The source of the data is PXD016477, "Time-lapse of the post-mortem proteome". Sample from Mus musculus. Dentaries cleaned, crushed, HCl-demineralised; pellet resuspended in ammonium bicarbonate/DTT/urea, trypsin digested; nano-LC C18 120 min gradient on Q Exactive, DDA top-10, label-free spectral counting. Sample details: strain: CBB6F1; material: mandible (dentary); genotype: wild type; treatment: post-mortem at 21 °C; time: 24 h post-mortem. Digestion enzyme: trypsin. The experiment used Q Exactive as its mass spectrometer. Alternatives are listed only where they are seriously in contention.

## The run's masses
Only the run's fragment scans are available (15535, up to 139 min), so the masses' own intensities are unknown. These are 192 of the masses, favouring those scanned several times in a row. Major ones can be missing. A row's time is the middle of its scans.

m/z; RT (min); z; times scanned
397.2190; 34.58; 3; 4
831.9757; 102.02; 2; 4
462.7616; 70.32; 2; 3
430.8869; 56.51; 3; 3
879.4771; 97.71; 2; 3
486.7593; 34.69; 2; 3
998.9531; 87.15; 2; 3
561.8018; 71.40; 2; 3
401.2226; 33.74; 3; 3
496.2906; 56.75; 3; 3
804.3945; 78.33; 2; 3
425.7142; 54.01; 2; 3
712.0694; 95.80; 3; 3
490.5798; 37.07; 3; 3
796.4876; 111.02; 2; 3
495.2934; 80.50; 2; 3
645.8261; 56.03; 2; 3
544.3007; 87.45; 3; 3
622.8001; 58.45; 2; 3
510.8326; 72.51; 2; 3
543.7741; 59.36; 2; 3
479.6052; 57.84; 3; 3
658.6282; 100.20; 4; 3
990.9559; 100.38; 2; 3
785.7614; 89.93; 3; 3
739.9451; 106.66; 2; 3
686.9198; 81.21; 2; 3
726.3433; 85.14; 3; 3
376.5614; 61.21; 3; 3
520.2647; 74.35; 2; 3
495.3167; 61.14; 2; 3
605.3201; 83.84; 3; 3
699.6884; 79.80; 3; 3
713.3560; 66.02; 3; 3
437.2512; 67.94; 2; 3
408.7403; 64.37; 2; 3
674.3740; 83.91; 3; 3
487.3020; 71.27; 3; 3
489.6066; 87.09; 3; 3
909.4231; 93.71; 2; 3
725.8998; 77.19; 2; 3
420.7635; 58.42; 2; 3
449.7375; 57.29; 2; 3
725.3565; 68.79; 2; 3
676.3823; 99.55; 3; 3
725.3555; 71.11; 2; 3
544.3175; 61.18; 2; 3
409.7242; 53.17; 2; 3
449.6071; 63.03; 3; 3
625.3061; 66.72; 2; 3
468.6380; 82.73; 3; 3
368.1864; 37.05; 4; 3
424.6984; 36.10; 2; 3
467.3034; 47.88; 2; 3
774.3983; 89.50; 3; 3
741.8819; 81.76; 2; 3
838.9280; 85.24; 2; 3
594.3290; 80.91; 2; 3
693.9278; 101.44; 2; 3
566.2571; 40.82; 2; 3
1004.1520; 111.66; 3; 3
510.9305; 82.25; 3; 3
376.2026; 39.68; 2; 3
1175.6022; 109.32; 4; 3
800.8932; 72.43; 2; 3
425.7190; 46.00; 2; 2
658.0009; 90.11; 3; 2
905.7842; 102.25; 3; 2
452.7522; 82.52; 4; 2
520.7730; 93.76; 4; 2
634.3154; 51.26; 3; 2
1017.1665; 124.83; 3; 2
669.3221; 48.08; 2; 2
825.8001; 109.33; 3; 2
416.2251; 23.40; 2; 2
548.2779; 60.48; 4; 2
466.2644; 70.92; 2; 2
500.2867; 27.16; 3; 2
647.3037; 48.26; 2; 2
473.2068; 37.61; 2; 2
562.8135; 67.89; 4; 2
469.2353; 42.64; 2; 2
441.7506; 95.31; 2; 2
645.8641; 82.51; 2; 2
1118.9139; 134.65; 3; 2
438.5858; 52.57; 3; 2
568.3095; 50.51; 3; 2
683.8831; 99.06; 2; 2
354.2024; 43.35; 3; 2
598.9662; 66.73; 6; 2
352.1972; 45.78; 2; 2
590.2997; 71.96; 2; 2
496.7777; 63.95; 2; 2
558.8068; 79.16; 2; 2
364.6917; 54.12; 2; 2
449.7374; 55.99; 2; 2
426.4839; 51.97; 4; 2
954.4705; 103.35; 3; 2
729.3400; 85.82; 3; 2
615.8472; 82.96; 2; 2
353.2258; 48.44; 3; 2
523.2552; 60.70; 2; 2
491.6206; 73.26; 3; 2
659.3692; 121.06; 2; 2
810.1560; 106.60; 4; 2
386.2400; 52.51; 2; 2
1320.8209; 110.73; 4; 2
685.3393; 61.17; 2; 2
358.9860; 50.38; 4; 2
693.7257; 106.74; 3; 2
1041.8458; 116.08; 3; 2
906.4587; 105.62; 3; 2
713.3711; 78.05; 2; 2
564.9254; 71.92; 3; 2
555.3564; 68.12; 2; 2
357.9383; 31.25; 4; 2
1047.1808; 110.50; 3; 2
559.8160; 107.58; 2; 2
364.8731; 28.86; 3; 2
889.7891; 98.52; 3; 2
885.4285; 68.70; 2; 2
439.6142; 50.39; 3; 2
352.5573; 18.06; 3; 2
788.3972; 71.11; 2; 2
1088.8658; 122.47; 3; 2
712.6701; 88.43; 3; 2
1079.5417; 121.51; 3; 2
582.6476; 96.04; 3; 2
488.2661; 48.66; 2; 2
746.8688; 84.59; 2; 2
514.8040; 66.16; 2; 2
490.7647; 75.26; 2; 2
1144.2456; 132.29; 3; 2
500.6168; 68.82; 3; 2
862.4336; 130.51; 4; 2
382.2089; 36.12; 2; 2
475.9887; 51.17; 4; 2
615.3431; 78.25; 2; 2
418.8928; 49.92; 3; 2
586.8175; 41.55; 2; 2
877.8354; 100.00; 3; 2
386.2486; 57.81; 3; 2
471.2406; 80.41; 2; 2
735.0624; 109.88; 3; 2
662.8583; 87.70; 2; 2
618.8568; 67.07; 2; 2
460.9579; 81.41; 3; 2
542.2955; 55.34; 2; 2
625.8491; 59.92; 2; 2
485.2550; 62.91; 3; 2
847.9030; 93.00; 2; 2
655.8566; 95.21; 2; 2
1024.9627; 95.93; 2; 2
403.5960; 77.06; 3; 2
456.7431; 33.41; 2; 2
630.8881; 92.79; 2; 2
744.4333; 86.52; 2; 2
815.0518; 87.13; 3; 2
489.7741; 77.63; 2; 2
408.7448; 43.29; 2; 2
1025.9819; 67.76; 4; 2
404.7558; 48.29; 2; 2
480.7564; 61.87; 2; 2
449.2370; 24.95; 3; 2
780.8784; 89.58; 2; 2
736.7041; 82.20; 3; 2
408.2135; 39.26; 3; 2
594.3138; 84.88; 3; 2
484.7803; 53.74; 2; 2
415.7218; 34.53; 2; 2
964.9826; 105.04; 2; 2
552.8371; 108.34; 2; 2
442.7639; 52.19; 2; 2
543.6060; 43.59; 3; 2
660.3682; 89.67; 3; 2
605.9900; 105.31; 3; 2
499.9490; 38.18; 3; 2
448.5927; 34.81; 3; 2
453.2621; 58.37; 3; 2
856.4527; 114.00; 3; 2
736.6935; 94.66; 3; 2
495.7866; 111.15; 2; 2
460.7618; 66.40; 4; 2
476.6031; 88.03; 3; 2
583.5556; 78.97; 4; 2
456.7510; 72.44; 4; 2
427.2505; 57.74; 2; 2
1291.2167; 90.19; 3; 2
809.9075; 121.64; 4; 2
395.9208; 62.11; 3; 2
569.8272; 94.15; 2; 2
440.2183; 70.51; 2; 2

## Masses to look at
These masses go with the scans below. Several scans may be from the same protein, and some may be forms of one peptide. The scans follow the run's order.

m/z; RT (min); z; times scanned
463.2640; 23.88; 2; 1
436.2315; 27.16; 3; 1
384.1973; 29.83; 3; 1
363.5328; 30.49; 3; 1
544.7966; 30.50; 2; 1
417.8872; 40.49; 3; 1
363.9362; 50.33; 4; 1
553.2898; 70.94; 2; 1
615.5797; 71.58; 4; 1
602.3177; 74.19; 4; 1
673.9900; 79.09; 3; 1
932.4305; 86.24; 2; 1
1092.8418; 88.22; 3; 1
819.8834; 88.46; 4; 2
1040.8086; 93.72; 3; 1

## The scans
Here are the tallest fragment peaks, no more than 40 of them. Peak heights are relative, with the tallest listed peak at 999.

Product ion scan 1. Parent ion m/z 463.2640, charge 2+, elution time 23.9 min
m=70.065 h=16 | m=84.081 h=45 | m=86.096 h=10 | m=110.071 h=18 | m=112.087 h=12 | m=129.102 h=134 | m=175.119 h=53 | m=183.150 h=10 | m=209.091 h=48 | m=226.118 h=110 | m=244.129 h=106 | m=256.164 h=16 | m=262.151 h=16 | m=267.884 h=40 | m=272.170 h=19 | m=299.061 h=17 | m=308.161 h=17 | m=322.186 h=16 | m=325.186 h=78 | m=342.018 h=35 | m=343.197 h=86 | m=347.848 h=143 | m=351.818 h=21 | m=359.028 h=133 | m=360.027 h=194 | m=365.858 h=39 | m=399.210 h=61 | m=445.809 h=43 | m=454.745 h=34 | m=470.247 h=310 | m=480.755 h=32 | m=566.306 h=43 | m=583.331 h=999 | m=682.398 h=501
Best hit: DKVLAHSR
Match probability: 99%
From: Periostin (Postn, Q62009)
Ions assigned:
m=70.065 h=16 (n/a) | m=84.081 h=45 (imm(K-NH3)) | m=86.096 h=10 (imm(L/I)) | m=110.071 h=18 (imm(H)) | m=112.087 h=12 (imm(R-NH3)) | m=129.102 h=134 (n/a) | m=175.119 h=53 (y1) | m=183.150 h=10 (n/a) | m=209.091 h=48 (n/a) | m=226.118 h=110 (b2-H2O) | m=244.129 h=106 (b2) | m=256.164 h=16 (n/a) | m=262.151 h=16 (y2) | m=267.884 h=40 (n/a) | m=272.170 h=19 (n/a) | m=299.061 h=17 (n/a) | m=308.161 h=17 (n/a) | m=322.186 h=16 (internal LAH) | m=325.186 h=78 (b3-H2O) | m=342.018 h=35 (n/a) | m=343.197 h=86 (b3) | m=347.848 h=143 (n/a) | m=351.818 h=21 (n/a) | m=359.028 h=133 (n/a) | m=360.027 h=194 (n/a) | m=365.858 h=39 (n/a) | m=399.210 h=61 (y3) | m=445.809 h=43 (n/a) | m=454.745 h=34 (n/a) | m=470.247 h=310 (y4) | m=480.755 h=32 (n/a) | m=566.306 h=43 (y5-NH3) | m=583.331 h=999 (y5) | m=682.398 h=501 (y6)

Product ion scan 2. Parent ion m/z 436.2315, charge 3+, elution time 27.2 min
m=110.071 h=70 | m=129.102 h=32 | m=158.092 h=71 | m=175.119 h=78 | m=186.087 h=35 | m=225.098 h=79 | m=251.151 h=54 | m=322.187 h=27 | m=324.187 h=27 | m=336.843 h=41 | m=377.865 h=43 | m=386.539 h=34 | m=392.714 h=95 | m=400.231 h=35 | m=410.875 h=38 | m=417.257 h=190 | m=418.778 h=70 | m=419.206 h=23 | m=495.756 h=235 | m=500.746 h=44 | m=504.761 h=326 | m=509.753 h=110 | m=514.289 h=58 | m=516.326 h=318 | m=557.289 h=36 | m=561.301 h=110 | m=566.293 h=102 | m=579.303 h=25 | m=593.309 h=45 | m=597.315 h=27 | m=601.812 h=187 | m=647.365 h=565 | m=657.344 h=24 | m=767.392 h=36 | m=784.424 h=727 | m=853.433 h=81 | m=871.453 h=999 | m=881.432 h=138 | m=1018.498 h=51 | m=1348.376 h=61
Best hit: NALHSHMVNKR
Match probability: 99%
From: Periostin (Postn, Q62009)
Ions assigned:
m=110.071 h=70 (imm(H)) | m=129.102 h=32 (n/a) | m=158.092 h=71 (a2) | m=175.119 h=78 (y1) | m=186.087 h=35 (b2) | m=225.098 h=79 (internal HS) | m=251.151 h=54 (internal LH) | m=322.187 h=27 (internal ALH) | m=324.187 h=27 (y5++) | m=336.843 h=41 (y8+++) | m=377.865 h=43 (n/a) | m=386.539 h=34 (n/a) | m=392.714 h=95 (y6++) | m=400.231 h=35 (y3-NH3) | m=410.875 h=38 (n/a) | m=417.257 h=190 (y3) | m=418.778 h=70 (n/a) | m=419.206 h=23 (b4-NH3) | m=495.756 h=235 (y8-H2O++) | m=500.746 h=44 (n/a) | m=504.761 h=326 (y8++) | m=509.753 h=110 (n/a) | m=514.289 h=58 (n/a) | m=516.326 h=318 (y4) | m=557.289 h=36 (n/a) | m=561.301 h=110 (y9++) | m=566.293 h=102 (n/a) | m=579.303 h=25 (n/a) | m=593.309 h=45 (n/a) | m=597.315 h=27 (n/a) | m=601.812 h=187 (n/a) | m=647.365 h=565 (y5) | m=657.344 h=24 (n/a) | m=767.392 h=36 (y6-NH3) | m=784.424 h=727 (y6) | m=853.433 h=81 (n/a) | m=871.453 h=999 (y7) | m=881.432 h=138 (n/a) | m=1018.498 h=51 (n/a) | m=1348.376 h=61 (n/a)

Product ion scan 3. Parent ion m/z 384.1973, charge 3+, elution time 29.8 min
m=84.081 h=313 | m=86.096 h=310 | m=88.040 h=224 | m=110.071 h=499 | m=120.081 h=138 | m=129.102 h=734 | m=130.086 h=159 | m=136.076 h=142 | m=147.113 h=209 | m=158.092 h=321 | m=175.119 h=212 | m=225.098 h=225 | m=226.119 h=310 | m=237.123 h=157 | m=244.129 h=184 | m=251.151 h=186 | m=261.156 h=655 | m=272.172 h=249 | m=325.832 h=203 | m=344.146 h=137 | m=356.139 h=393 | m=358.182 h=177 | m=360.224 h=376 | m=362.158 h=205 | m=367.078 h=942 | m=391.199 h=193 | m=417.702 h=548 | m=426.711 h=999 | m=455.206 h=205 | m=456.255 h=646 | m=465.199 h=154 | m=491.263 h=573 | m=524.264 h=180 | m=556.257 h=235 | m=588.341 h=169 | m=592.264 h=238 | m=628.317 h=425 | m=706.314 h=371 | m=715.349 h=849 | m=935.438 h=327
Relative to scan 2, the neutral mass is about 156.10 Da lighter. Shifted by that mass: scan 2's y3 to 261.16 (y2 here), y4 to 360.22 (y3 here), y5 to 491.26 (y4 here), y6 to 628.32 (y5 here), y7 to 715.35 (y6 here).
Best hit: NALHSHMVNK
Match probability: 99%
From: Periostin (Postn, Q62009)
Ions assigned:
m=84.081 h=313 (imm(K-NH3)) | m=86.096 h=310 (imm(L/I)) | m=88.040 h=224 (n/a) | m=110.071 h=499 (imm(H)) | m=120.081 h=138 (n/a) | m=129.102 h=734 (y1-H2O) | m=130.086 h=159 (y1-NH3) | m=136.076 h=142 (n/a) | m=147.113 h=209 (y1) | m=158.092 h=321 (a2) | m=175.119 h=212 (n/a) | m=225.098 h=225 (internal HS) | m=226.119 h=310 (n/a) | m=237.123 h=157 (n/a) | m=244.129 h=184 (y2-NH3) | m=251.151 h=186 (internal LH) | m=261.156 h=655 (y2) | m=272.172 h=249 (n/a) | m=325.832 h=203 (n/a) | m=344.146 h=137 (internal HSH-H2O) | m=356.139 h=393 (internal SHM) | m=358.182 h=177 (y6++) | m=360.224 h=376 (y3) | m=362.158 h=205 (internal HSH) | m=367.078 h=942 (n/a) | m=391.199 h=193 (n/a) | m=417.702 h=548 (y7-H2O++) | m=426.711 h=999 (y7++) | m=455.206 h=205 (internal SHMV) | m=456.255 h=646 (n/a) | m=465.199 h=154 (n/a) | m=491.263 h=573 (y4) | m=524.264 h=180 (n/a) | m=556.257 h=235 (n/a) | m=588.341 h=169 (n/a) | m=592.264 h=238 (n/a) | m=628.317 h=425 (y5) | m=706.314 h=371 (n/a) | m=715.349 h=849 (y6) | m=935.438 h=327 (n/a)

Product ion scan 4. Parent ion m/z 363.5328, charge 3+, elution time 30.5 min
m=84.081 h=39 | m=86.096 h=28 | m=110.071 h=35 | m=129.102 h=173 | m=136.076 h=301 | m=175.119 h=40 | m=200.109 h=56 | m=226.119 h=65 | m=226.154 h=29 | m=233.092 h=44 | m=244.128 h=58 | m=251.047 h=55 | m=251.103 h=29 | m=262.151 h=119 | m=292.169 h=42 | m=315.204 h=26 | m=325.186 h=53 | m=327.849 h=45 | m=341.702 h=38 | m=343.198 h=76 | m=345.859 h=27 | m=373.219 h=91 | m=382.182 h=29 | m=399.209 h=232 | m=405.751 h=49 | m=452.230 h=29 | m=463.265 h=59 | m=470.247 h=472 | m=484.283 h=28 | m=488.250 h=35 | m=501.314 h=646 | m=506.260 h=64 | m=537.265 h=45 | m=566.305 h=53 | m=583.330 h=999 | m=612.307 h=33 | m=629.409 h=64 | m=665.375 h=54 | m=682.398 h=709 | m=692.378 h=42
Relative to scan 1, this peptide measures about 163.06 Da heavier. Recurring here: scan 1's y1, y2, y3, y4, y5 and y6. Moved by the same mass: that scan's b3 to 506.26 (b4 here).
Best hit: YDKVLAHSR
Match probability: 99%
From: Periostin (Postn, Q62009)
Ions assigned:
m=84.081 h=39 (imm(K-NH3)) | m=86.096 h=28 (imm(L/I)) | m=110.071 h=35 (imm(H)) | m=129.102 h=173 (n/a) | m=136.076 h=301 (imm(Y)) | m=175.119 h=40 (y1) | m=200.109 h=56 (y3++) | m=226.119 h=65 (n/a) | m=226.154 h=29 (n/a) | m=233.092 h=44 (n/a) | m=244.128 h=58 (internal DK) | m=251.047 h=55 (n/a) | m=251.103 h=29 (a2) | m=262.151 h=119 (y2) | m=292.169 h=42 (y5++) | m=315.204 h=26 (n/a) | m=325.186 h=53 (n/a) | m=327.849 h=45 (n/a) | m=341.702 h=38 (y6++) | m=343.198 h=76 (internal DKV) | m=345.859 h=27 (n/a) | m=373.219 h=91 (n/a) | m=382.182 h=29 (y3-NH3) | m=399.209 h=232 (y3) | m=405.751 h=49 (y7++) | m=452.230 h=29 (n/a) | m=463.265 h=59 (y8++) | m=470.247 h=472 (y4) | m=484.283 h=28 (n/a) | m=488.250 h=35 (b4-H2O) | m=501.314 h=646 (n/a) | m=506.260 h=64 (b4) | m=537.265 h=45 (n/a) | m=566.305 h=53 (y5-NH3) | m=583.330 h=999 (y5) | m=612.307 h=33 (n/a) | m=629.409 h=64 (n/a) | m=665.375 h=54 (y6-NH3) | m=682.398 h=709 (y6) | m=692.378 h=42 (n/a)

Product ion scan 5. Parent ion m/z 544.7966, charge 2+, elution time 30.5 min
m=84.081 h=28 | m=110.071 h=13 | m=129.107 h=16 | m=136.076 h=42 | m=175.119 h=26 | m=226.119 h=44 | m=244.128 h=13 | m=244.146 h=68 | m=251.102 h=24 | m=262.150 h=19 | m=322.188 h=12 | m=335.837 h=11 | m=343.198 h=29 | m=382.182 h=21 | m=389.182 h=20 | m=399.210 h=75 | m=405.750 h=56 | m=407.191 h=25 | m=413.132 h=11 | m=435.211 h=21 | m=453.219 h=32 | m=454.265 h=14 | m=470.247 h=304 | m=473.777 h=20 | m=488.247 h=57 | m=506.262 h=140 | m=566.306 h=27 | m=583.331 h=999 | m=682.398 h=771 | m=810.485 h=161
The same neutral mass as scan 4, in a different charge state and at about the same time. Recurring here: that scan's b4, y1, y2, y3, y4, y5, y6 and y7++.
Best hit: YDKVLAHSR
Match probability: 99%
From: Periostin (Postn, Q62009)
Ions assigned:
m=84.081 h=28 (imm(K-NH3)) | m=110.071 h=13 (imm(H)) | m=129.107 h=16 (n/a) | m=136.076 h=42 (imm(Y)) | m=175.119 h=26 (y1) | m=226.119 h=44 (n/a) | m=244.128 h=13 (internal DK) | m=244.146 h=68 (n/a) | m=251.102 h=24 (a2) | m=262.150 h=19 (y2) | m=322.188 h=12 (internal LAH) | m=335.837 h=11 (n/a) | m=343.198 h=29 (internal DKV) | m=382.182 h=21 (y3-NH3) | m=389.182 h=20 (b3-H2O) | m=399.210 h=75 (y3) | m=405.750 h=56 (y7++) | m=407.191 h=25 (b3) | m=413.132 h=11 (n/a) | m=435.211 h=21 (n/a) | m=453.219 h=32 (y4-NH3) | m=454.265 h=14 (n/a) | m=470.247 h=304 (y4) | m=473.777 h=20 (n/a) | m=488.247 h=57 (b4-H2O) | m=506.262 h=140 (b4) | m=566.306 h=27 (y5-NH3) | m=583.331 h=999 (y5) | m=682.398 h=771 (y6) | m=810.485 h=161 (n/a)

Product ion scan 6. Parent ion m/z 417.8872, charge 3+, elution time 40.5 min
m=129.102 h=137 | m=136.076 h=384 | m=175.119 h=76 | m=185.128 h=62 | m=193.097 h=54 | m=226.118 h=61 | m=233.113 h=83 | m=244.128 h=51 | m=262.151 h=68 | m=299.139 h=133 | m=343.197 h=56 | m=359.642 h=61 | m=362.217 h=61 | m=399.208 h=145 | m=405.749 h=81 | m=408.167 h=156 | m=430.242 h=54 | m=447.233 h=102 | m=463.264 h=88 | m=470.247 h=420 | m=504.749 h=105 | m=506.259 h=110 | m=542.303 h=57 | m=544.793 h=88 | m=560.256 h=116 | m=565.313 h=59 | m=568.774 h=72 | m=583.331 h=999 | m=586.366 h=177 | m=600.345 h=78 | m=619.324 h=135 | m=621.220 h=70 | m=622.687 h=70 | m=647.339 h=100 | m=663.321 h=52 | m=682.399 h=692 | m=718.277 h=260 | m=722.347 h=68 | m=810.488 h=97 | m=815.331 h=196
Relative to scan 5, the neutral mass is about 163.06 Da heavier. Recurring here: scan 5's y1, y2, y3, y4, y5, y6 and y7++.
Best hit: YYDKVLAHSR
Match probability: 99%
From: Periostin (Postn, Q62009)
Ions assigned:
m=129.102 h=137 (n/a) | m=136.076 h=384 (imm(Y)) | m=175.119 h=76 (y1) | m=185.128 h=62 (internal LA) | m=193.097 h=54 (n/a) | m=226.118 h=61 (n/a) | m=233.113 h=83 (n/a) | m=244.128 h=51 (internal DK) | m=262.151 h=68 (y2) | m=299.139 h=133 (a2) | m=343.197 h=56 (internal DKV) | m=359.642 h=61 (n/a) | m=362.217 h=61 (n/a) | m=399.208 h=145 (y3) | m=405.749 h=81 (y7++) | m=408.167 h=156 (n/a) | m=430.242 h=54 (n/a) | m=447.233 h=102 (n/a) | m=463.264 h=88 (y8++) | m=470.247 h=420 (y4) | m=504.749 h=105 (n/a) | m=506.259 h=110 (internal YDKV) | m=542.303 h=57 (n/a) | m=544.793 h=88 (y9++) | m=560.256 h=116 (n/a) | m=565.313 h=59 (y5-H2O) | m=568.774 h=72 (n/a) | m=583.331 h=999 (y5) | m=586.366 h=177 (n/a) | m=600.345 h=78 (n/a) | m=619.324 h=135 (n/a) | m=621.220 h=70 (n/a) | m=622.687 h=70 (n/a) | m=647.339 h=100 (n/a) | m=663.321 h=52 (n/a) | m=682.399 h=692 (y6) | m=718.277 h=260 (n/a) | m=722.347 h=68 (n/a) | m=810.488 h=97 (y7) | m=815.331 h=196 (n/a)

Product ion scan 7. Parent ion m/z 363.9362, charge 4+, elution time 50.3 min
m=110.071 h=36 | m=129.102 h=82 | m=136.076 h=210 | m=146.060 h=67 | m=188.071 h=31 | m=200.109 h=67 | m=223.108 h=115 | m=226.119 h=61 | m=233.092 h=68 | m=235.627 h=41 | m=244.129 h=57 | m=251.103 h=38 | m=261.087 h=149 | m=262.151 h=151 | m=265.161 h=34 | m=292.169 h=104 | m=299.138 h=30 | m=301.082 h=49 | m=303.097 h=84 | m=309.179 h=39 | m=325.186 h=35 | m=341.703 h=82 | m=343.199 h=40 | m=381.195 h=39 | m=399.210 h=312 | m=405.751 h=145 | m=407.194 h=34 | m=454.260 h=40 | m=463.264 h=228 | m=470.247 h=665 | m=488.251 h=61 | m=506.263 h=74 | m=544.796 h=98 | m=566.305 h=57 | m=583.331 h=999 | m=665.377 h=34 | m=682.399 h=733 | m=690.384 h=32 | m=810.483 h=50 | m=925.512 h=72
Against scan 6, the neutral mass is about 201.08 Da heavier. The peaks in common include scan 6's y2, y3, y4, y5, y6, y7++, y8++ and y9++.
Best hit: NSYYDKVLAHSR
Match probability: 99%
From: Periostin (Postn, Q62009)
Ions assigned:
m=110.071 h=36 (imm(H)) | m=129.102 h=82 (n/a) | m=136.076 h=210 (imm(Y)) | m=146.060 h=67 (n/a) | m=188.071 h=31 (n/a) | m=200.109 h=67 (y3++) | m=223.108 h=115 (internal SY-CO) | m=226.119 h=61 (n/a) | m=233.092 h=68 (internal SY-H2O) | m=235.627 h=41 (y4++) | m=244.129 h=57 (internal DK) | m=251.103 h=38 (internal SY) | m=261.087 h=149 (n/a) | m=262.151 h=151 (y2) | m=265.161 h=34 (n/a) | m=292.169 h=104 (y5++) | m=299.138 h=30 (n/a) | m=301.082 h=49 (n/a) | m=303.097 h=84 (n/a) | m=309.179 h=39 (y8+++) | m=325.186 h=35 (n/a) | m=341.703 h=82 (y6++) | m=343.199 h=40 (internal DKV) | m=381.195 h=39 (y3-H2O) | m=399.210 h=312 (y3) | m=405.751 h=145 (y7++) | m=407.194 h=34 (internal YDK) | m=454.260 h=40 (y8-H2O++) | m=463.264 h=228 (y8++) | m=470.247 h=665 (y4) | m=488.251 h=61 (n/a) | m=506.263 h=74 (internal YDKV) | m=544.796 h=98 (y9++) | m=566.305 h=57 (y5-NH3) | m=583.331 h=999 (y5) | m=665.377 h=34 (y6-NH3) | m=682.399 h=733 (y6) | m=690.384 h=32 (n/a) | m=810.483 h=50 (n/a) | m=925.512 h=72 (n/a)

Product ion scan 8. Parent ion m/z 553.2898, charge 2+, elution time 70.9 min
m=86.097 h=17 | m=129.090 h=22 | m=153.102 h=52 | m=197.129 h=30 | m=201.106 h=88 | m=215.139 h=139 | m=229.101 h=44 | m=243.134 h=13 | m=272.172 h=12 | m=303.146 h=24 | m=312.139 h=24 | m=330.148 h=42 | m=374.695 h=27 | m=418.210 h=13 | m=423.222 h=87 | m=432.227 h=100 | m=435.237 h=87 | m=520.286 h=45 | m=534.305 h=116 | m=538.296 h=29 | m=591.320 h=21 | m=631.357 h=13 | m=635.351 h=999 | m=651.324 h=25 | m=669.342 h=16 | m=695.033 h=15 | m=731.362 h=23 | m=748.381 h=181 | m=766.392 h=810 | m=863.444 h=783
Best hit: EIPMTVYRP
Match probability: 99%
From: a variant or close relative of Periostin (Postn, Q62009)
Ions assigned:
m=86.097 h=17 (imm(L/I)) | m=129.090 h=22 (n/a) | m=153.102 h=52 (n/a) | m=197.129 h=30 (n/a) | m=201.106 h=88 (internal PM-CO) | m=215.139 h=139 (a2) | m=229.101 h=44 (internal PM) | m=243.134 h=13 (b2) | m=272.172 h=12 (y2) | m=303.146 h=24 (n/a) | m=312.139 h=24 (internal PMT-H2O) | m=330.148 h=42 (internal PMT) | m=374.695 h=27 (y6-H2O++) | m=418.210 h=13 (y3-NH3) | m=423.222 h=87 (y7-H2O++) | m=432.227 h=100 (y7++) | m=435.237 h=87 (y3) | m=520.286 h=45 (internal TVYR) | m=534.305 h=116 (y4) | m=538.296 h=29 (n/a) | m=591.320 h=21 (n/a) | m=631.357 h=13 (n/a) | m=635.351 h=999 (y5) | m=651.324 h=25 (n/a) | m=669.342 h=16 (n/a) | m=695.033 h=15 (n/a) | m=731.362 h=23 (n/a) | m=748.381 h=181 (y6-H2O) | m=766.392 h=810 (y6) | m=863.444 h=783 (y7)

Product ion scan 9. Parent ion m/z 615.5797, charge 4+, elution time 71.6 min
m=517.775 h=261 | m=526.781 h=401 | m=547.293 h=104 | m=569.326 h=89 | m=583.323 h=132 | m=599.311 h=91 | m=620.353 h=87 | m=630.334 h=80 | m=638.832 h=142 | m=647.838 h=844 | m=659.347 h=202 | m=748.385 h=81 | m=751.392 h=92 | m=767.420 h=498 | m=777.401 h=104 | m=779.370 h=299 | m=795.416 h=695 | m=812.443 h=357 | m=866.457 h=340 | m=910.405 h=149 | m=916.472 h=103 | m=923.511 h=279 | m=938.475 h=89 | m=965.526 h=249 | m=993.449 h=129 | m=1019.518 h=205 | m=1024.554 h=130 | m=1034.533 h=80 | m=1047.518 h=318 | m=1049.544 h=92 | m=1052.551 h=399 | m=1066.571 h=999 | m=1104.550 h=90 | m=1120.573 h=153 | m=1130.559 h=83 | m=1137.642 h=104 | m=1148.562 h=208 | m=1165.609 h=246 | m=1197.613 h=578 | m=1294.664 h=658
Best hit: FVRGSTFKEIPMTVYRPAMTK
Match probability: 90%
From: a variant or close relative of Periostin (Postn, Q62009)
Ions assigned:
m=517.775 h=261 (b9-H2O++) | m=526.781 h=401 (b9++) | m=547.293 h=104 (n/a) | m=569.326 h=89 (n/a) | m=583.323 h=132 (b10++) | m=599.311 h=91 (y10++) | m=620.353 h=87 (n/a) | m=630.334 h=80 (b6-H2O) | m=638.832 h=142 (y11-H2O++) | m=647.838 h=844 (y11++) | m=659.347 h=202 (n/a) | m=748.385 h=81 (internal PMTVYR) | m=751.392 h=92 (n/a) | m=767.420 h=498 (a7) | m=777.401 h=104 (b7-H2O) | m=779.370 h=299 (n/a) | m=795.416 h=695 (b7) | m=812.443 h=357 (n/a) | m=866.457 h=340 (y7) | m=910.405 h=149 (n/a) | m=916.472 h=103 (n/a) | m=923.511 h=279 (b8) | m=938.475 h=89 (n/a) | m=965.526 h=249 (y8) | m=993.449 h=129 (n/a) | m=1019.518 h=205 (n/a) | m=1024.554 h=130 (a9) | m=1034.533 h=80 (n/a) | m=1047.518 h=318 (n/a) | m=1049.544 h=92 (y9-NH3) | m=1052.551 h=399 (b9) | m=1066.571 h=999 (y9) | m=1104.550 h=90 (n/a) | m=1120.573 h=153 (n/a) | m=1130.559 h=83 (n/a) | m=1137.642 h=104 (n/a) | m=1148.562 h=208 (n/a) | m=1165.609 h=246 (n/a) | m=1197.613 h=578 (y10) | m=1294.664 h=658 (y11)

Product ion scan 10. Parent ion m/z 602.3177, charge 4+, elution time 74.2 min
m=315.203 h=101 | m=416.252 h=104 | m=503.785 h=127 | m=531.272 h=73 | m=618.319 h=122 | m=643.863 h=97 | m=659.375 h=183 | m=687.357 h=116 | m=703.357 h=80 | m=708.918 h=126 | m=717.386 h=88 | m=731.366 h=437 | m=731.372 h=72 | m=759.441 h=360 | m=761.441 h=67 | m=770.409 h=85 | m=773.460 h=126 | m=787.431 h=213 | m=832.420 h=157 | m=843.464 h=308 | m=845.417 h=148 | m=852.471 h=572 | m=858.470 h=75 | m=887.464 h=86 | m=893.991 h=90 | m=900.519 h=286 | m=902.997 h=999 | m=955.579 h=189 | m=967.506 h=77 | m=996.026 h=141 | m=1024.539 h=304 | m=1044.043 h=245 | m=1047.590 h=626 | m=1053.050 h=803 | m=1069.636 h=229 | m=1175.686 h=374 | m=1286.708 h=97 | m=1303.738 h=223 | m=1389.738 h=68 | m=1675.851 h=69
Best hit: ISTGGGETGETLQKFLQKDTPAK
Match probability: 99%
From: a variant or close relative of Periostin (Postn, Q62009)
Ions assigned:
m=315.203 h=101 (y3) | m=416.252 h=104 (y4) | m=503.785 h=127 (n/a) | m=531.272 h=73 (y5) | m=618.319 h=122 (n/a) | m=643.863 h=97 (y11-NH3++) | m=659.375 h=183 (y6) | m=687.357 h=116 (n/a) | m=703.357 h=80 (n/a) | m=708.918 h=126 (y12++) | m=717.386 h=88 (n/a) | m=731.366 h=437 (n/a) | m=731.372 h=72 (n/a) | m=759.441 h=360 (y13++) | m=761.441 h=67 (n/a) | m=770.409 h=85 (y7-NH3) | m=773.460 h=126 (n/a) | m=787.431 h=213 (y7) | m=832.420 h=157 (n/a) | m=843.464 h=308 (y15-H2O++) | m=845.417 h=148 (n/a) | m=852.471 h=572 (y15++) | m=858.470 h=75 (n/a) | m=887.464 h=86 (n/a) | m=893.991 h=90 (y16-H2O++) | m=900.519 h=286 (y8) | m=902.997 h=999 (y16++) | m=955.579 h=189 (n/a) | m=967.506 h=77 (y17++) | m=996.026 h=141 (b19++) | m=1024.539 h=304 (y19++) | m=1044.043 h=245 (y20-H2O++) | m=1047.590 h=626 (y9) | m=1053.050 h=803 (y20++) | m=1069.636 h=229 (n/a) | m=1175.686 h=374 (y10) | m=1286.708 h=97 (y11-NH3) | m=1303.738 h=223 (y11) | m=1389.738 h=68 (n/a) | m=1675.851 h=69 (n/a)

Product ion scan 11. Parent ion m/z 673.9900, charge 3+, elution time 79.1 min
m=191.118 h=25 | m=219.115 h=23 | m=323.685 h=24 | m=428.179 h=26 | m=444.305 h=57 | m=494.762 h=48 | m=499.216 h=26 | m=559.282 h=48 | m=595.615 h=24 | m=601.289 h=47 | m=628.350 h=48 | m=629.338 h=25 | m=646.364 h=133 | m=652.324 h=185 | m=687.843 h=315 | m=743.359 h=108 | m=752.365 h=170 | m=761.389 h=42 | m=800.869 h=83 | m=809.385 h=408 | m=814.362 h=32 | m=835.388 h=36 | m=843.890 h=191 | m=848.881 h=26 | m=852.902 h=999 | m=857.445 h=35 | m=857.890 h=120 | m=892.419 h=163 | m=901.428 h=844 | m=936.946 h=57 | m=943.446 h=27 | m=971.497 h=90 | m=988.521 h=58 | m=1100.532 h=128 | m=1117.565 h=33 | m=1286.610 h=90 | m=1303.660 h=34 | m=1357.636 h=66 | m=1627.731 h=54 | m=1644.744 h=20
Best hit: FAPSNEAWENLDSDIRR
Match probability: 99%
From: Periostin (Postn, Q62009)
Ions assigned:
m=191.118 h=25 (a2) | m=219.115 h=23 (b2) | m=323.685 h=24 (y5++) | m=428.179 h=26 (internal PSNE) | m=444.305 h=57 (y3) | m=494.762 h=48 (y8++) | m=499.216 h=26 (internal PSNEA) | m=559.282 h=48 (y9++) | m=595.615 h=24 (n/a) | m=601.289 h=47 (y15+++) | m=628.350 h=48 (y5-H2O) | m=629.338 h=25 (y5-NH3) | m=646.364 h=133 (y5) | m=652.324 h=185 (y10++) | m=687.843 h=315 (y11++) | m=743.359 h=108 (y12-H2O++) | m=752.365 h=170 (y12++) | m=761.389 h=42 (y6) | m=800.869 h=83 (y13-NH3++) | m=809.385 h=408 (y13++) | m=814.362 h=32 (n/a) | m=835.388 h=36 (n/a) | m=843.890 h=191 (y14-H2O++) | m=848.881 h=26 (n/a) | m=852.902 h=999 (y14++) | m=857.445 h=35 (y7-NH3) | m=857.890 h=120 (n/a) | m=892.419 h=163 (y15-H2O++) | m=901.428 h=844 (y15++) | m=936.946 h=57 (y16++) | m=943.446 h=27 (n/a) | m=971.497 h=90 (y8-NH3) | m=988.521 h=58 (y8) | m=1100.532 h=128 (y9-NH3) | m=1117.565 h=33 (y9) | m=1286.610 h=90 (y10-NH3) | m=1303.660 h=34 (n/a) | m=1357.636 h=66 (n/a) | m=1627.731 h=54 (n/a) | m=1644.744 h=20 (n/a)

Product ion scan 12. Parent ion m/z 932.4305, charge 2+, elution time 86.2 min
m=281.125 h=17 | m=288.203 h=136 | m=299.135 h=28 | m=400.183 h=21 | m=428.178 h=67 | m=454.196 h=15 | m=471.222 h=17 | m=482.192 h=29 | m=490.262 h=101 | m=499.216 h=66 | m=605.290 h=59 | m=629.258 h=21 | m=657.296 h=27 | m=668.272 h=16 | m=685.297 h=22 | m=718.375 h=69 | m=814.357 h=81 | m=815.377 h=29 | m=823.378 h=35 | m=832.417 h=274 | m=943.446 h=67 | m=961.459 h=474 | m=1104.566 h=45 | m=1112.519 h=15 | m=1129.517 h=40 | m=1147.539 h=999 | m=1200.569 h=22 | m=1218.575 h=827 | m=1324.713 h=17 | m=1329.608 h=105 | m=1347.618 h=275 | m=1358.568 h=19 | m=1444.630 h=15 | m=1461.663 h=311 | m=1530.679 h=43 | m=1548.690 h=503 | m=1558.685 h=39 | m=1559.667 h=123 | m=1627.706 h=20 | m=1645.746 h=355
Relative to scan 11, this peptide measures about 156.10 Da lighter. Shifted by that mass: that scan's y3 to 288.20 (y2 here), y5 to 490.26 (y4 here), y6 to 605.29 (y5 here), y8 to 832.42 (y7 here), y9 to 961.46 (y8 here).
Best hit: FAPSNEAWENLDSDIR
Match probability: 99%
From: Periostin (Postn, Q62009)
Ions assigned:
m=281.125 h=17 (internal PSN-H2O) | m=288.203 h=136 (y2) | m=299.135 h=28 (internal PSN) | m=400.183 h=21 (n/a) | m=428.178 h=67 (internal PSNE) | m=454.196 h=15 (n/a) | m=471.222 h=17 (n/a) | m=482.192 h=29 (n/a) | m=490.262 h=101 (y4) | m=499.216 h=66 (internal PSNEA) | m=605.290 h=59 (y5) | m=629.258 h=21 (b6-NH3) | m=657.296 h=27 (n/a) | m=668.272 h=16 (n/a) | m=685.297 h=22 (internal PSNEAW) | m=718.375 h=69 (y6) | m=814.357 h=81 (n/a) | m=815.377 h=29 (n/a) | m=823.378 h=35 (y14++) | m=832.417 h=274 (y7) | m=943.446 h=67 (y8-H2O) | m=961.459 h=474 (y8) | m=1104.566 h=45 (n/a) | m=1112.519 h=15 (n/a) | m=1129.517 h=40 (n/a) | m=1147.539 h=999 (y9) | m=1200.569 h=22 (y10-H2O) | m=1218.575 h=827 (y10) | m=1324.713 h=17 (n/a) | m=1329.608 h=105 (y11-H2O) | m=1347.618 h=275 (y11) | m=1358.568 h=19 (n/a) | m=1444.630 h=15 (n/a) | m=1461.663 h=311 (y12) | m=1530.679 h=43 (y13-H2O) | m=1548.690 h=503 (y13) | m=1558.685 h=39 (n/a) | m=1559.667 h=123 (n/a) | m=1627.706 h=20 (n/a) | m=1645.746 h=355 (y14)

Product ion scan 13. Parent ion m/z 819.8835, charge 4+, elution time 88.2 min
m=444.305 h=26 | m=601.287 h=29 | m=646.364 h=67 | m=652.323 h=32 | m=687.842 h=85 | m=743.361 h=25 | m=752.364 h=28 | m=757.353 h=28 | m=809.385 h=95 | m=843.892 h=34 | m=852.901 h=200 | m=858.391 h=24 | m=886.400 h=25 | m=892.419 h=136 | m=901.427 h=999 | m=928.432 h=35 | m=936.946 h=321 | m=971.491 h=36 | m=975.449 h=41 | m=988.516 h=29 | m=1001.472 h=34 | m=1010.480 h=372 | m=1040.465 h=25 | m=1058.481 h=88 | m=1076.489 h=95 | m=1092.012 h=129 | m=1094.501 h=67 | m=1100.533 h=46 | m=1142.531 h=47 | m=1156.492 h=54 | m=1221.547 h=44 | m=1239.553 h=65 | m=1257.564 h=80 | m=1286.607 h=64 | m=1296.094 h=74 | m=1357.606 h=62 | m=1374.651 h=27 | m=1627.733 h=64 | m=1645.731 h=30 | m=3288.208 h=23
Compared with scan 11, this peptide measures about 1256.56 Da heavier. Recurring here: that scan's y10++, y11++, y12++, y13++, y14++, y15++, y15+++ and y16++.
Best hit: EEIEGKGSYTYFAPSNEAWENLDSDIRR
Match probability: 99%
From: Periostin (Postn, Q62009)
Ions assigned:
m=444.305 h=26 (y3) | m=601.287 h=29 (y15+++) | m=646.364 h=67 (y5) | m=652.323 h=32 (y10++) | m=687.842 h=85 (y11++) | m=743.361 h=25 (b7) | m=752.364 h=28 (y12++) | m=757.353 h=28 (n/a) | m=809.385 h=95 (y13++) | m=843.892 h=34 (y14-H2O++) | m=852.901 h=200 (y14++) | m=858.391 h=24 (n/a) | m=886.400 h=25 (n/a) | m=892.419 h=136 (y15-H2O++) | m=901.427 h=999 (y15++) | m=928.432 h=35 (y16-NH3++) | m=936.946 h=321 (y16++) | m=971.491 h=36 (y8-NH3) | m=975.449 h=41 (b9-H2O) | m=988.516 h=29 (y8) | m=1001.472 h=34 (y17-H2O++) | m=1010.480 h=372 (y17++) | m=1040.465 h=25 (n/a) | m=1058.481 h=88 (n/a) | m=1076.489 h=95 (b10-H2O) | m=1092.012 h=129 (y18++) | m=1094.501 h=67 (b10) | m=1100.533 h=46 (y9-NH3) | m=1142.531 h=47 (y19++) | m=1156.492 h=54 (n/a) | m=1221.547 h=44 (n/a) | m=1239.553 h=65 (b11-H2O) | m=1257.564 h=80 (b11) | m=1286.607 h=64 (y10-NH3) | m=1296.094 h=74 (y22++) | m=1357.606 h=62 (n/a) | m=1374.651 h=27 (n/a) | m=1627.733 h=64 (n/a) | m=1645.731 h=30 (n/a) | m=3288.208 h=23 (n/a)

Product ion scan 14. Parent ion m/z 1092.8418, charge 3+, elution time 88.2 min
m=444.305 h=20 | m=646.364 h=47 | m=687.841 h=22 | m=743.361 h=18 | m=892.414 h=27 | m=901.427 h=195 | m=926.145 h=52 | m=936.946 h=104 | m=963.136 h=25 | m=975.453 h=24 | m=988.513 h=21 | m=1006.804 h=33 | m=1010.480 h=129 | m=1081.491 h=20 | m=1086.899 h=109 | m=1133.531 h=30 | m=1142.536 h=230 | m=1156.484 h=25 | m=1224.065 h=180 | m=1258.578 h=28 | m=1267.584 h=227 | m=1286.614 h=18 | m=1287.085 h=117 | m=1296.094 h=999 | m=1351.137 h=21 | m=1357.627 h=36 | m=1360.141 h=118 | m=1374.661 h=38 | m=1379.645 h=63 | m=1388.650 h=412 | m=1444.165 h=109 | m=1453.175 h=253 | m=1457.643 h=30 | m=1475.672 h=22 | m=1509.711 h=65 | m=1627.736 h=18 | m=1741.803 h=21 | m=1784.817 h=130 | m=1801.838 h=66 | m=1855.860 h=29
The same neutral mass as scan 13, in a different charge state and at about the same time. Recurring here: that scan's y5, y8, y11++, y15++, y16++, y17++, y19++ and y22++.
Best hit: EEIEGKGSYTYFAPSNEAWENLDSDIRR
Match probability: 99%
From: Periostin (Postn, Q62009)
Ions assigned:
m=444.305 h=20 (y3) | m=646.364 h=47 (y5) | m=687.841 h=22 (y11++) | m=743.361 h=18 (b7) | m=892.414 h=27 (y15-H2O++) | m=901.427 h=195 (y15++) | m=926.145 h=52 (n/a) | m=936.946 h=104 (y16++) | m=963.136 h=25 (n/a) | m=975.453 h=24 (n/a) | m=988.513 h=21 (y8) | m=1006.804 h=33 (n/a) | m=1010.480 h=129 (y17++) | m=1081.491 h=20 (n/a) | m=1086.899 h=109 (n/a) | m=1133.531 h=30 (y19-H2O++) | m=1142.536 h=230 (y19++) | m=1156.484 h=25 (n/a) | m=1224.065 h=180 (y20++) | m=1258.578 h=28 (b22++) | m=1267.584 h=227 (y21++) | m=1286.614 h=18 (y10-NH3) | m=1287.085 h=117 (y22-H2O++) | m=1296.094 h=999 (y22++) | m=1351.137 h=21 (y23-H2O++) | m=1357.627 h=36 (n/a) | m=1360.141 h=118 (y23++) | m=1374.661 h=38 (n/a) | m=1379.645 h=63 (y24-H2O++) | m=1388.650 h=412 (y24++) | m=1444.165 h=109 (y25-H2O++) | m=1453.175 h=253 (y25++) | m=1457.643 h=30 (n/a) | m=1475.672 h=22 (b13) | m=1509.711 h=65 (y26++) | m=1627.736 h=18 (n/a) | m=1741.803 h=21 (n/a) | m=1784.817 h=130 (y15-NH3) | m=1801.838 h=66 (y15) | m=1855.860 h=29 (y16-NH3)

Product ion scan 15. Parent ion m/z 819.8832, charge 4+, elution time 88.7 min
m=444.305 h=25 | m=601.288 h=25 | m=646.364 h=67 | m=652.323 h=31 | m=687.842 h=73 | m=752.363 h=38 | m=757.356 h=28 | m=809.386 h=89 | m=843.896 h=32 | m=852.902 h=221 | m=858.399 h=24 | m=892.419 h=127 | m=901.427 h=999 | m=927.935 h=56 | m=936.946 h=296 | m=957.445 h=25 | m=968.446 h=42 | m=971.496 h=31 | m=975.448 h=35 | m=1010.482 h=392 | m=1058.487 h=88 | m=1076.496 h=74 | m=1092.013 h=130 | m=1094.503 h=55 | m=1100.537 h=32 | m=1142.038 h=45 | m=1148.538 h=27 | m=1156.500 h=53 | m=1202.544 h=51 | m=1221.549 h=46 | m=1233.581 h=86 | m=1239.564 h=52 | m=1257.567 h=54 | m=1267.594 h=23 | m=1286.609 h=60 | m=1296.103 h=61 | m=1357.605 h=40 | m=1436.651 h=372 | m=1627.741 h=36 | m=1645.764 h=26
Same neutral mass as scan 14, in a different charge state. Recurring here: scan 14's y3, y5, y11++, y15++, y16++, y17++, y21++ and y22++.
Best hit: EEIEGKGSYTYFAPSNEAWENLDSDIRR
Match probability: 90%
From: Periostin (Postn, Q62009)
Ions assigned:
m=444.305 h=25 (y3) | m=601.288 h=25 (y15+++) | m=646.364 h=67 (y5) | m=652.323 h=31 (y10++) | m=687.842 h=73 (y11++) | m=752.363 h=38 (y12++) | m=757.356 h=28 (n/a) | m=809.386 h=89 (y13++) | m=843.896 h=32 (y14-H2O++) | m=852.902 h=221 (y14++) | m=858.399 h=24 (n/a) | m=892.419 h=127 (y15-H2O++) | m=901.427 h=999 (y15++) | m=927.935 h=56 (y16-H2O++) | m=936.946 h=296 (y16++) | m=957.445 h=25 (n/a) | m=968.446 h=42 (n/a) | m=971.496 h=31 (y8-NH3) | m=975.448 h=35 (b9-H2O) | m=1010.482 h=392 (y17++) | m=1058.487 h=88 (n/a) | m=1076.496 h=74 (b10-H2O) | m=1092.013 h=130 (y18++) | m=1094.503 h=55 (b10) | m=1100.537 h=32 (y9-NH3) | m=1142.038 h=45 (n/a) | m=1148.538 h=27 (n/a) | m=1156.500 h=53 (n/a) | m=1202.544 h=51 (n/a) | m=1221.549 h=46 (n/a) | m=1233.581 h=86 (n/a) | m=1239.564 h=52 (b11-H2O) | m=1257.567 h=54 (b11) | m=1267.594 h=23 (y21++) | m=1286.609 h=60 (y10-NH3) | m=1296.103 h=61 (y22++) | m=1357.605 h=40 (n/a) | m=1436.651 h=372 (n/a) | m=1627.741 h=36 (n/a) | m=1645.764 h=26 (n/a)

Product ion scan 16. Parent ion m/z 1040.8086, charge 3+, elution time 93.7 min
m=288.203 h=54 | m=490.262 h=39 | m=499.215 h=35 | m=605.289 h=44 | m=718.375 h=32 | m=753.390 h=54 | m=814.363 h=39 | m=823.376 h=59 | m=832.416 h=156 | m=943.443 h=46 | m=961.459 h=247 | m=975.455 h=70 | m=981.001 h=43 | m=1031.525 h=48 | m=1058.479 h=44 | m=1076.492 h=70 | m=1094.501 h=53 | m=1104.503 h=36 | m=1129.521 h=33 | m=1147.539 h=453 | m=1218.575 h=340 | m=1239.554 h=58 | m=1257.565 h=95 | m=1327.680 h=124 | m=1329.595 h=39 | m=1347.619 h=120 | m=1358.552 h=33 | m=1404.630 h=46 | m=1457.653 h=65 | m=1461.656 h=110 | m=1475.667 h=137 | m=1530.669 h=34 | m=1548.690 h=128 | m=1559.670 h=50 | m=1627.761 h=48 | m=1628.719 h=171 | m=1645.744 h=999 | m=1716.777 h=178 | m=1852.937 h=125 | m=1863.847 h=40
Relative to scan 14, this peptide measures about 156.10 Da lighter. The peaks in common include that scan's b13. Moved by the same mass, divided by the ion's charge: scan 14's y3 to 288.20 (y2 here), y5 to 490.26 (y4 here), y8 to 832.42 (y7 here), y15 to 1645.74 (y14 here), y15++ to 823.38 (y14++ here).
Best hit: EEIEGKGSYTYFAPSNEAWENLDSDIR
Match probability: 99%
From: Periostin (Postn, Q62009)
Ions assigned:
m=288.203 h=54 (y2) | m=490.262 h=39 (y4) | m=499.215 h=35 (internal PSNEA) | m=605.289 h=44 (y5) | m=718.375 h=32 (y6) | m=753.390 h=54 (n/a) | m=814.363 h=39 (y14-H2O++) | m=823.376 h=59 (y14++) | m=832.416 h=156 (y7) | m=943.443 h=46 (y8-H2O) | m=961.459 h=247 (y8) | m=975.455 h=70 (n/a) | m=981.001 h=43 (n/a) | m=1031.525 h=48 (n/a) | m=1058.479 h=44 (n/a) | m=1076.492 h=70 (b10-H2O) | m=1094.501 h=53 (b10) | m=1104.503 h=36 (n/a) | m=1129.521 h=33 (y9-H2O) | m=1147.539 h=453 (y9) | m=1218.575 h=340 (y10) | m=1239.554 h=58 (b11-H2O) | m=1257.565 h=95 (b11) | m=1327.680 h=124 (n/a) | m=1329.595 h=39 (y11-H2O) | m=1347.619 h=120 (y11) | m=1358.552 h=33 (n/a) | m=1404.630 h=46 (b12) | m=1457.653 h=65 (b13-H2O) | m=1461.656 h=110 (y12) | m=1475.667 h=137 (b13) | m=1530.669 h=34 (y13-H2O) | m=1548.690 h=128 (y13) | m=1559.670 h=50 (n/a) | m=1627.761 h=48 (n/a) | m=1628.719 h=171 (y14-NH3) | m=1645.744 h=999 (y14) | m=1716.777 h=178 (y15) | m=1852.937 h=125 (n/a) | m=1863.847 h=40 (y16)

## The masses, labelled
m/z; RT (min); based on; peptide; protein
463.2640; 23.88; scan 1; DKVLAHSR; Postn
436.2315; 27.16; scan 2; NALHSHMVNKR; Postn
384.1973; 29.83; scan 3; NALHSHMVNK; Postn
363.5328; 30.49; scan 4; YDKVLAHSR; Postn
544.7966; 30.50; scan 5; YDKVLAHSR; Postn
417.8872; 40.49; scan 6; YYDKVLAHSR; Postn
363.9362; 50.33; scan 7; NSYYDKVLAHSR; Postn
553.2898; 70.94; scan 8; EIPMTVYRP; a variant or close relative of Postn
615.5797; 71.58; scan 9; FVRGSTFKEIPMTVYRPAMTK; a variant or close relative of Postn
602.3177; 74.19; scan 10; ISTGGGETGETLQKFLQKDTPAK; a variant or close relative of Postn
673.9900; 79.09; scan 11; FAPSNEAWENLDSDIRR; Postn
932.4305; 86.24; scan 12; FAPSNEAWENLDSDIR; Postn
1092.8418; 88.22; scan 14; EEIEGKGSYTYFAPSNEAWENLDSDIRR; Postn
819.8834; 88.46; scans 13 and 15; EEIEGKGSYTYFAPSNEAWENLDSDIRR; Postn
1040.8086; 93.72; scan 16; EEIEGKGSYTYFAPSNEAWENLDSDIR; Postn

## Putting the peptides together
- Scans 1, 2, 3, 4, 5, 6, 7, 8, 9, 10, 11, 12, 13, 14, 15 and 16: 13 peptides of Periostin (Postn, Q62009) or of its close relatives.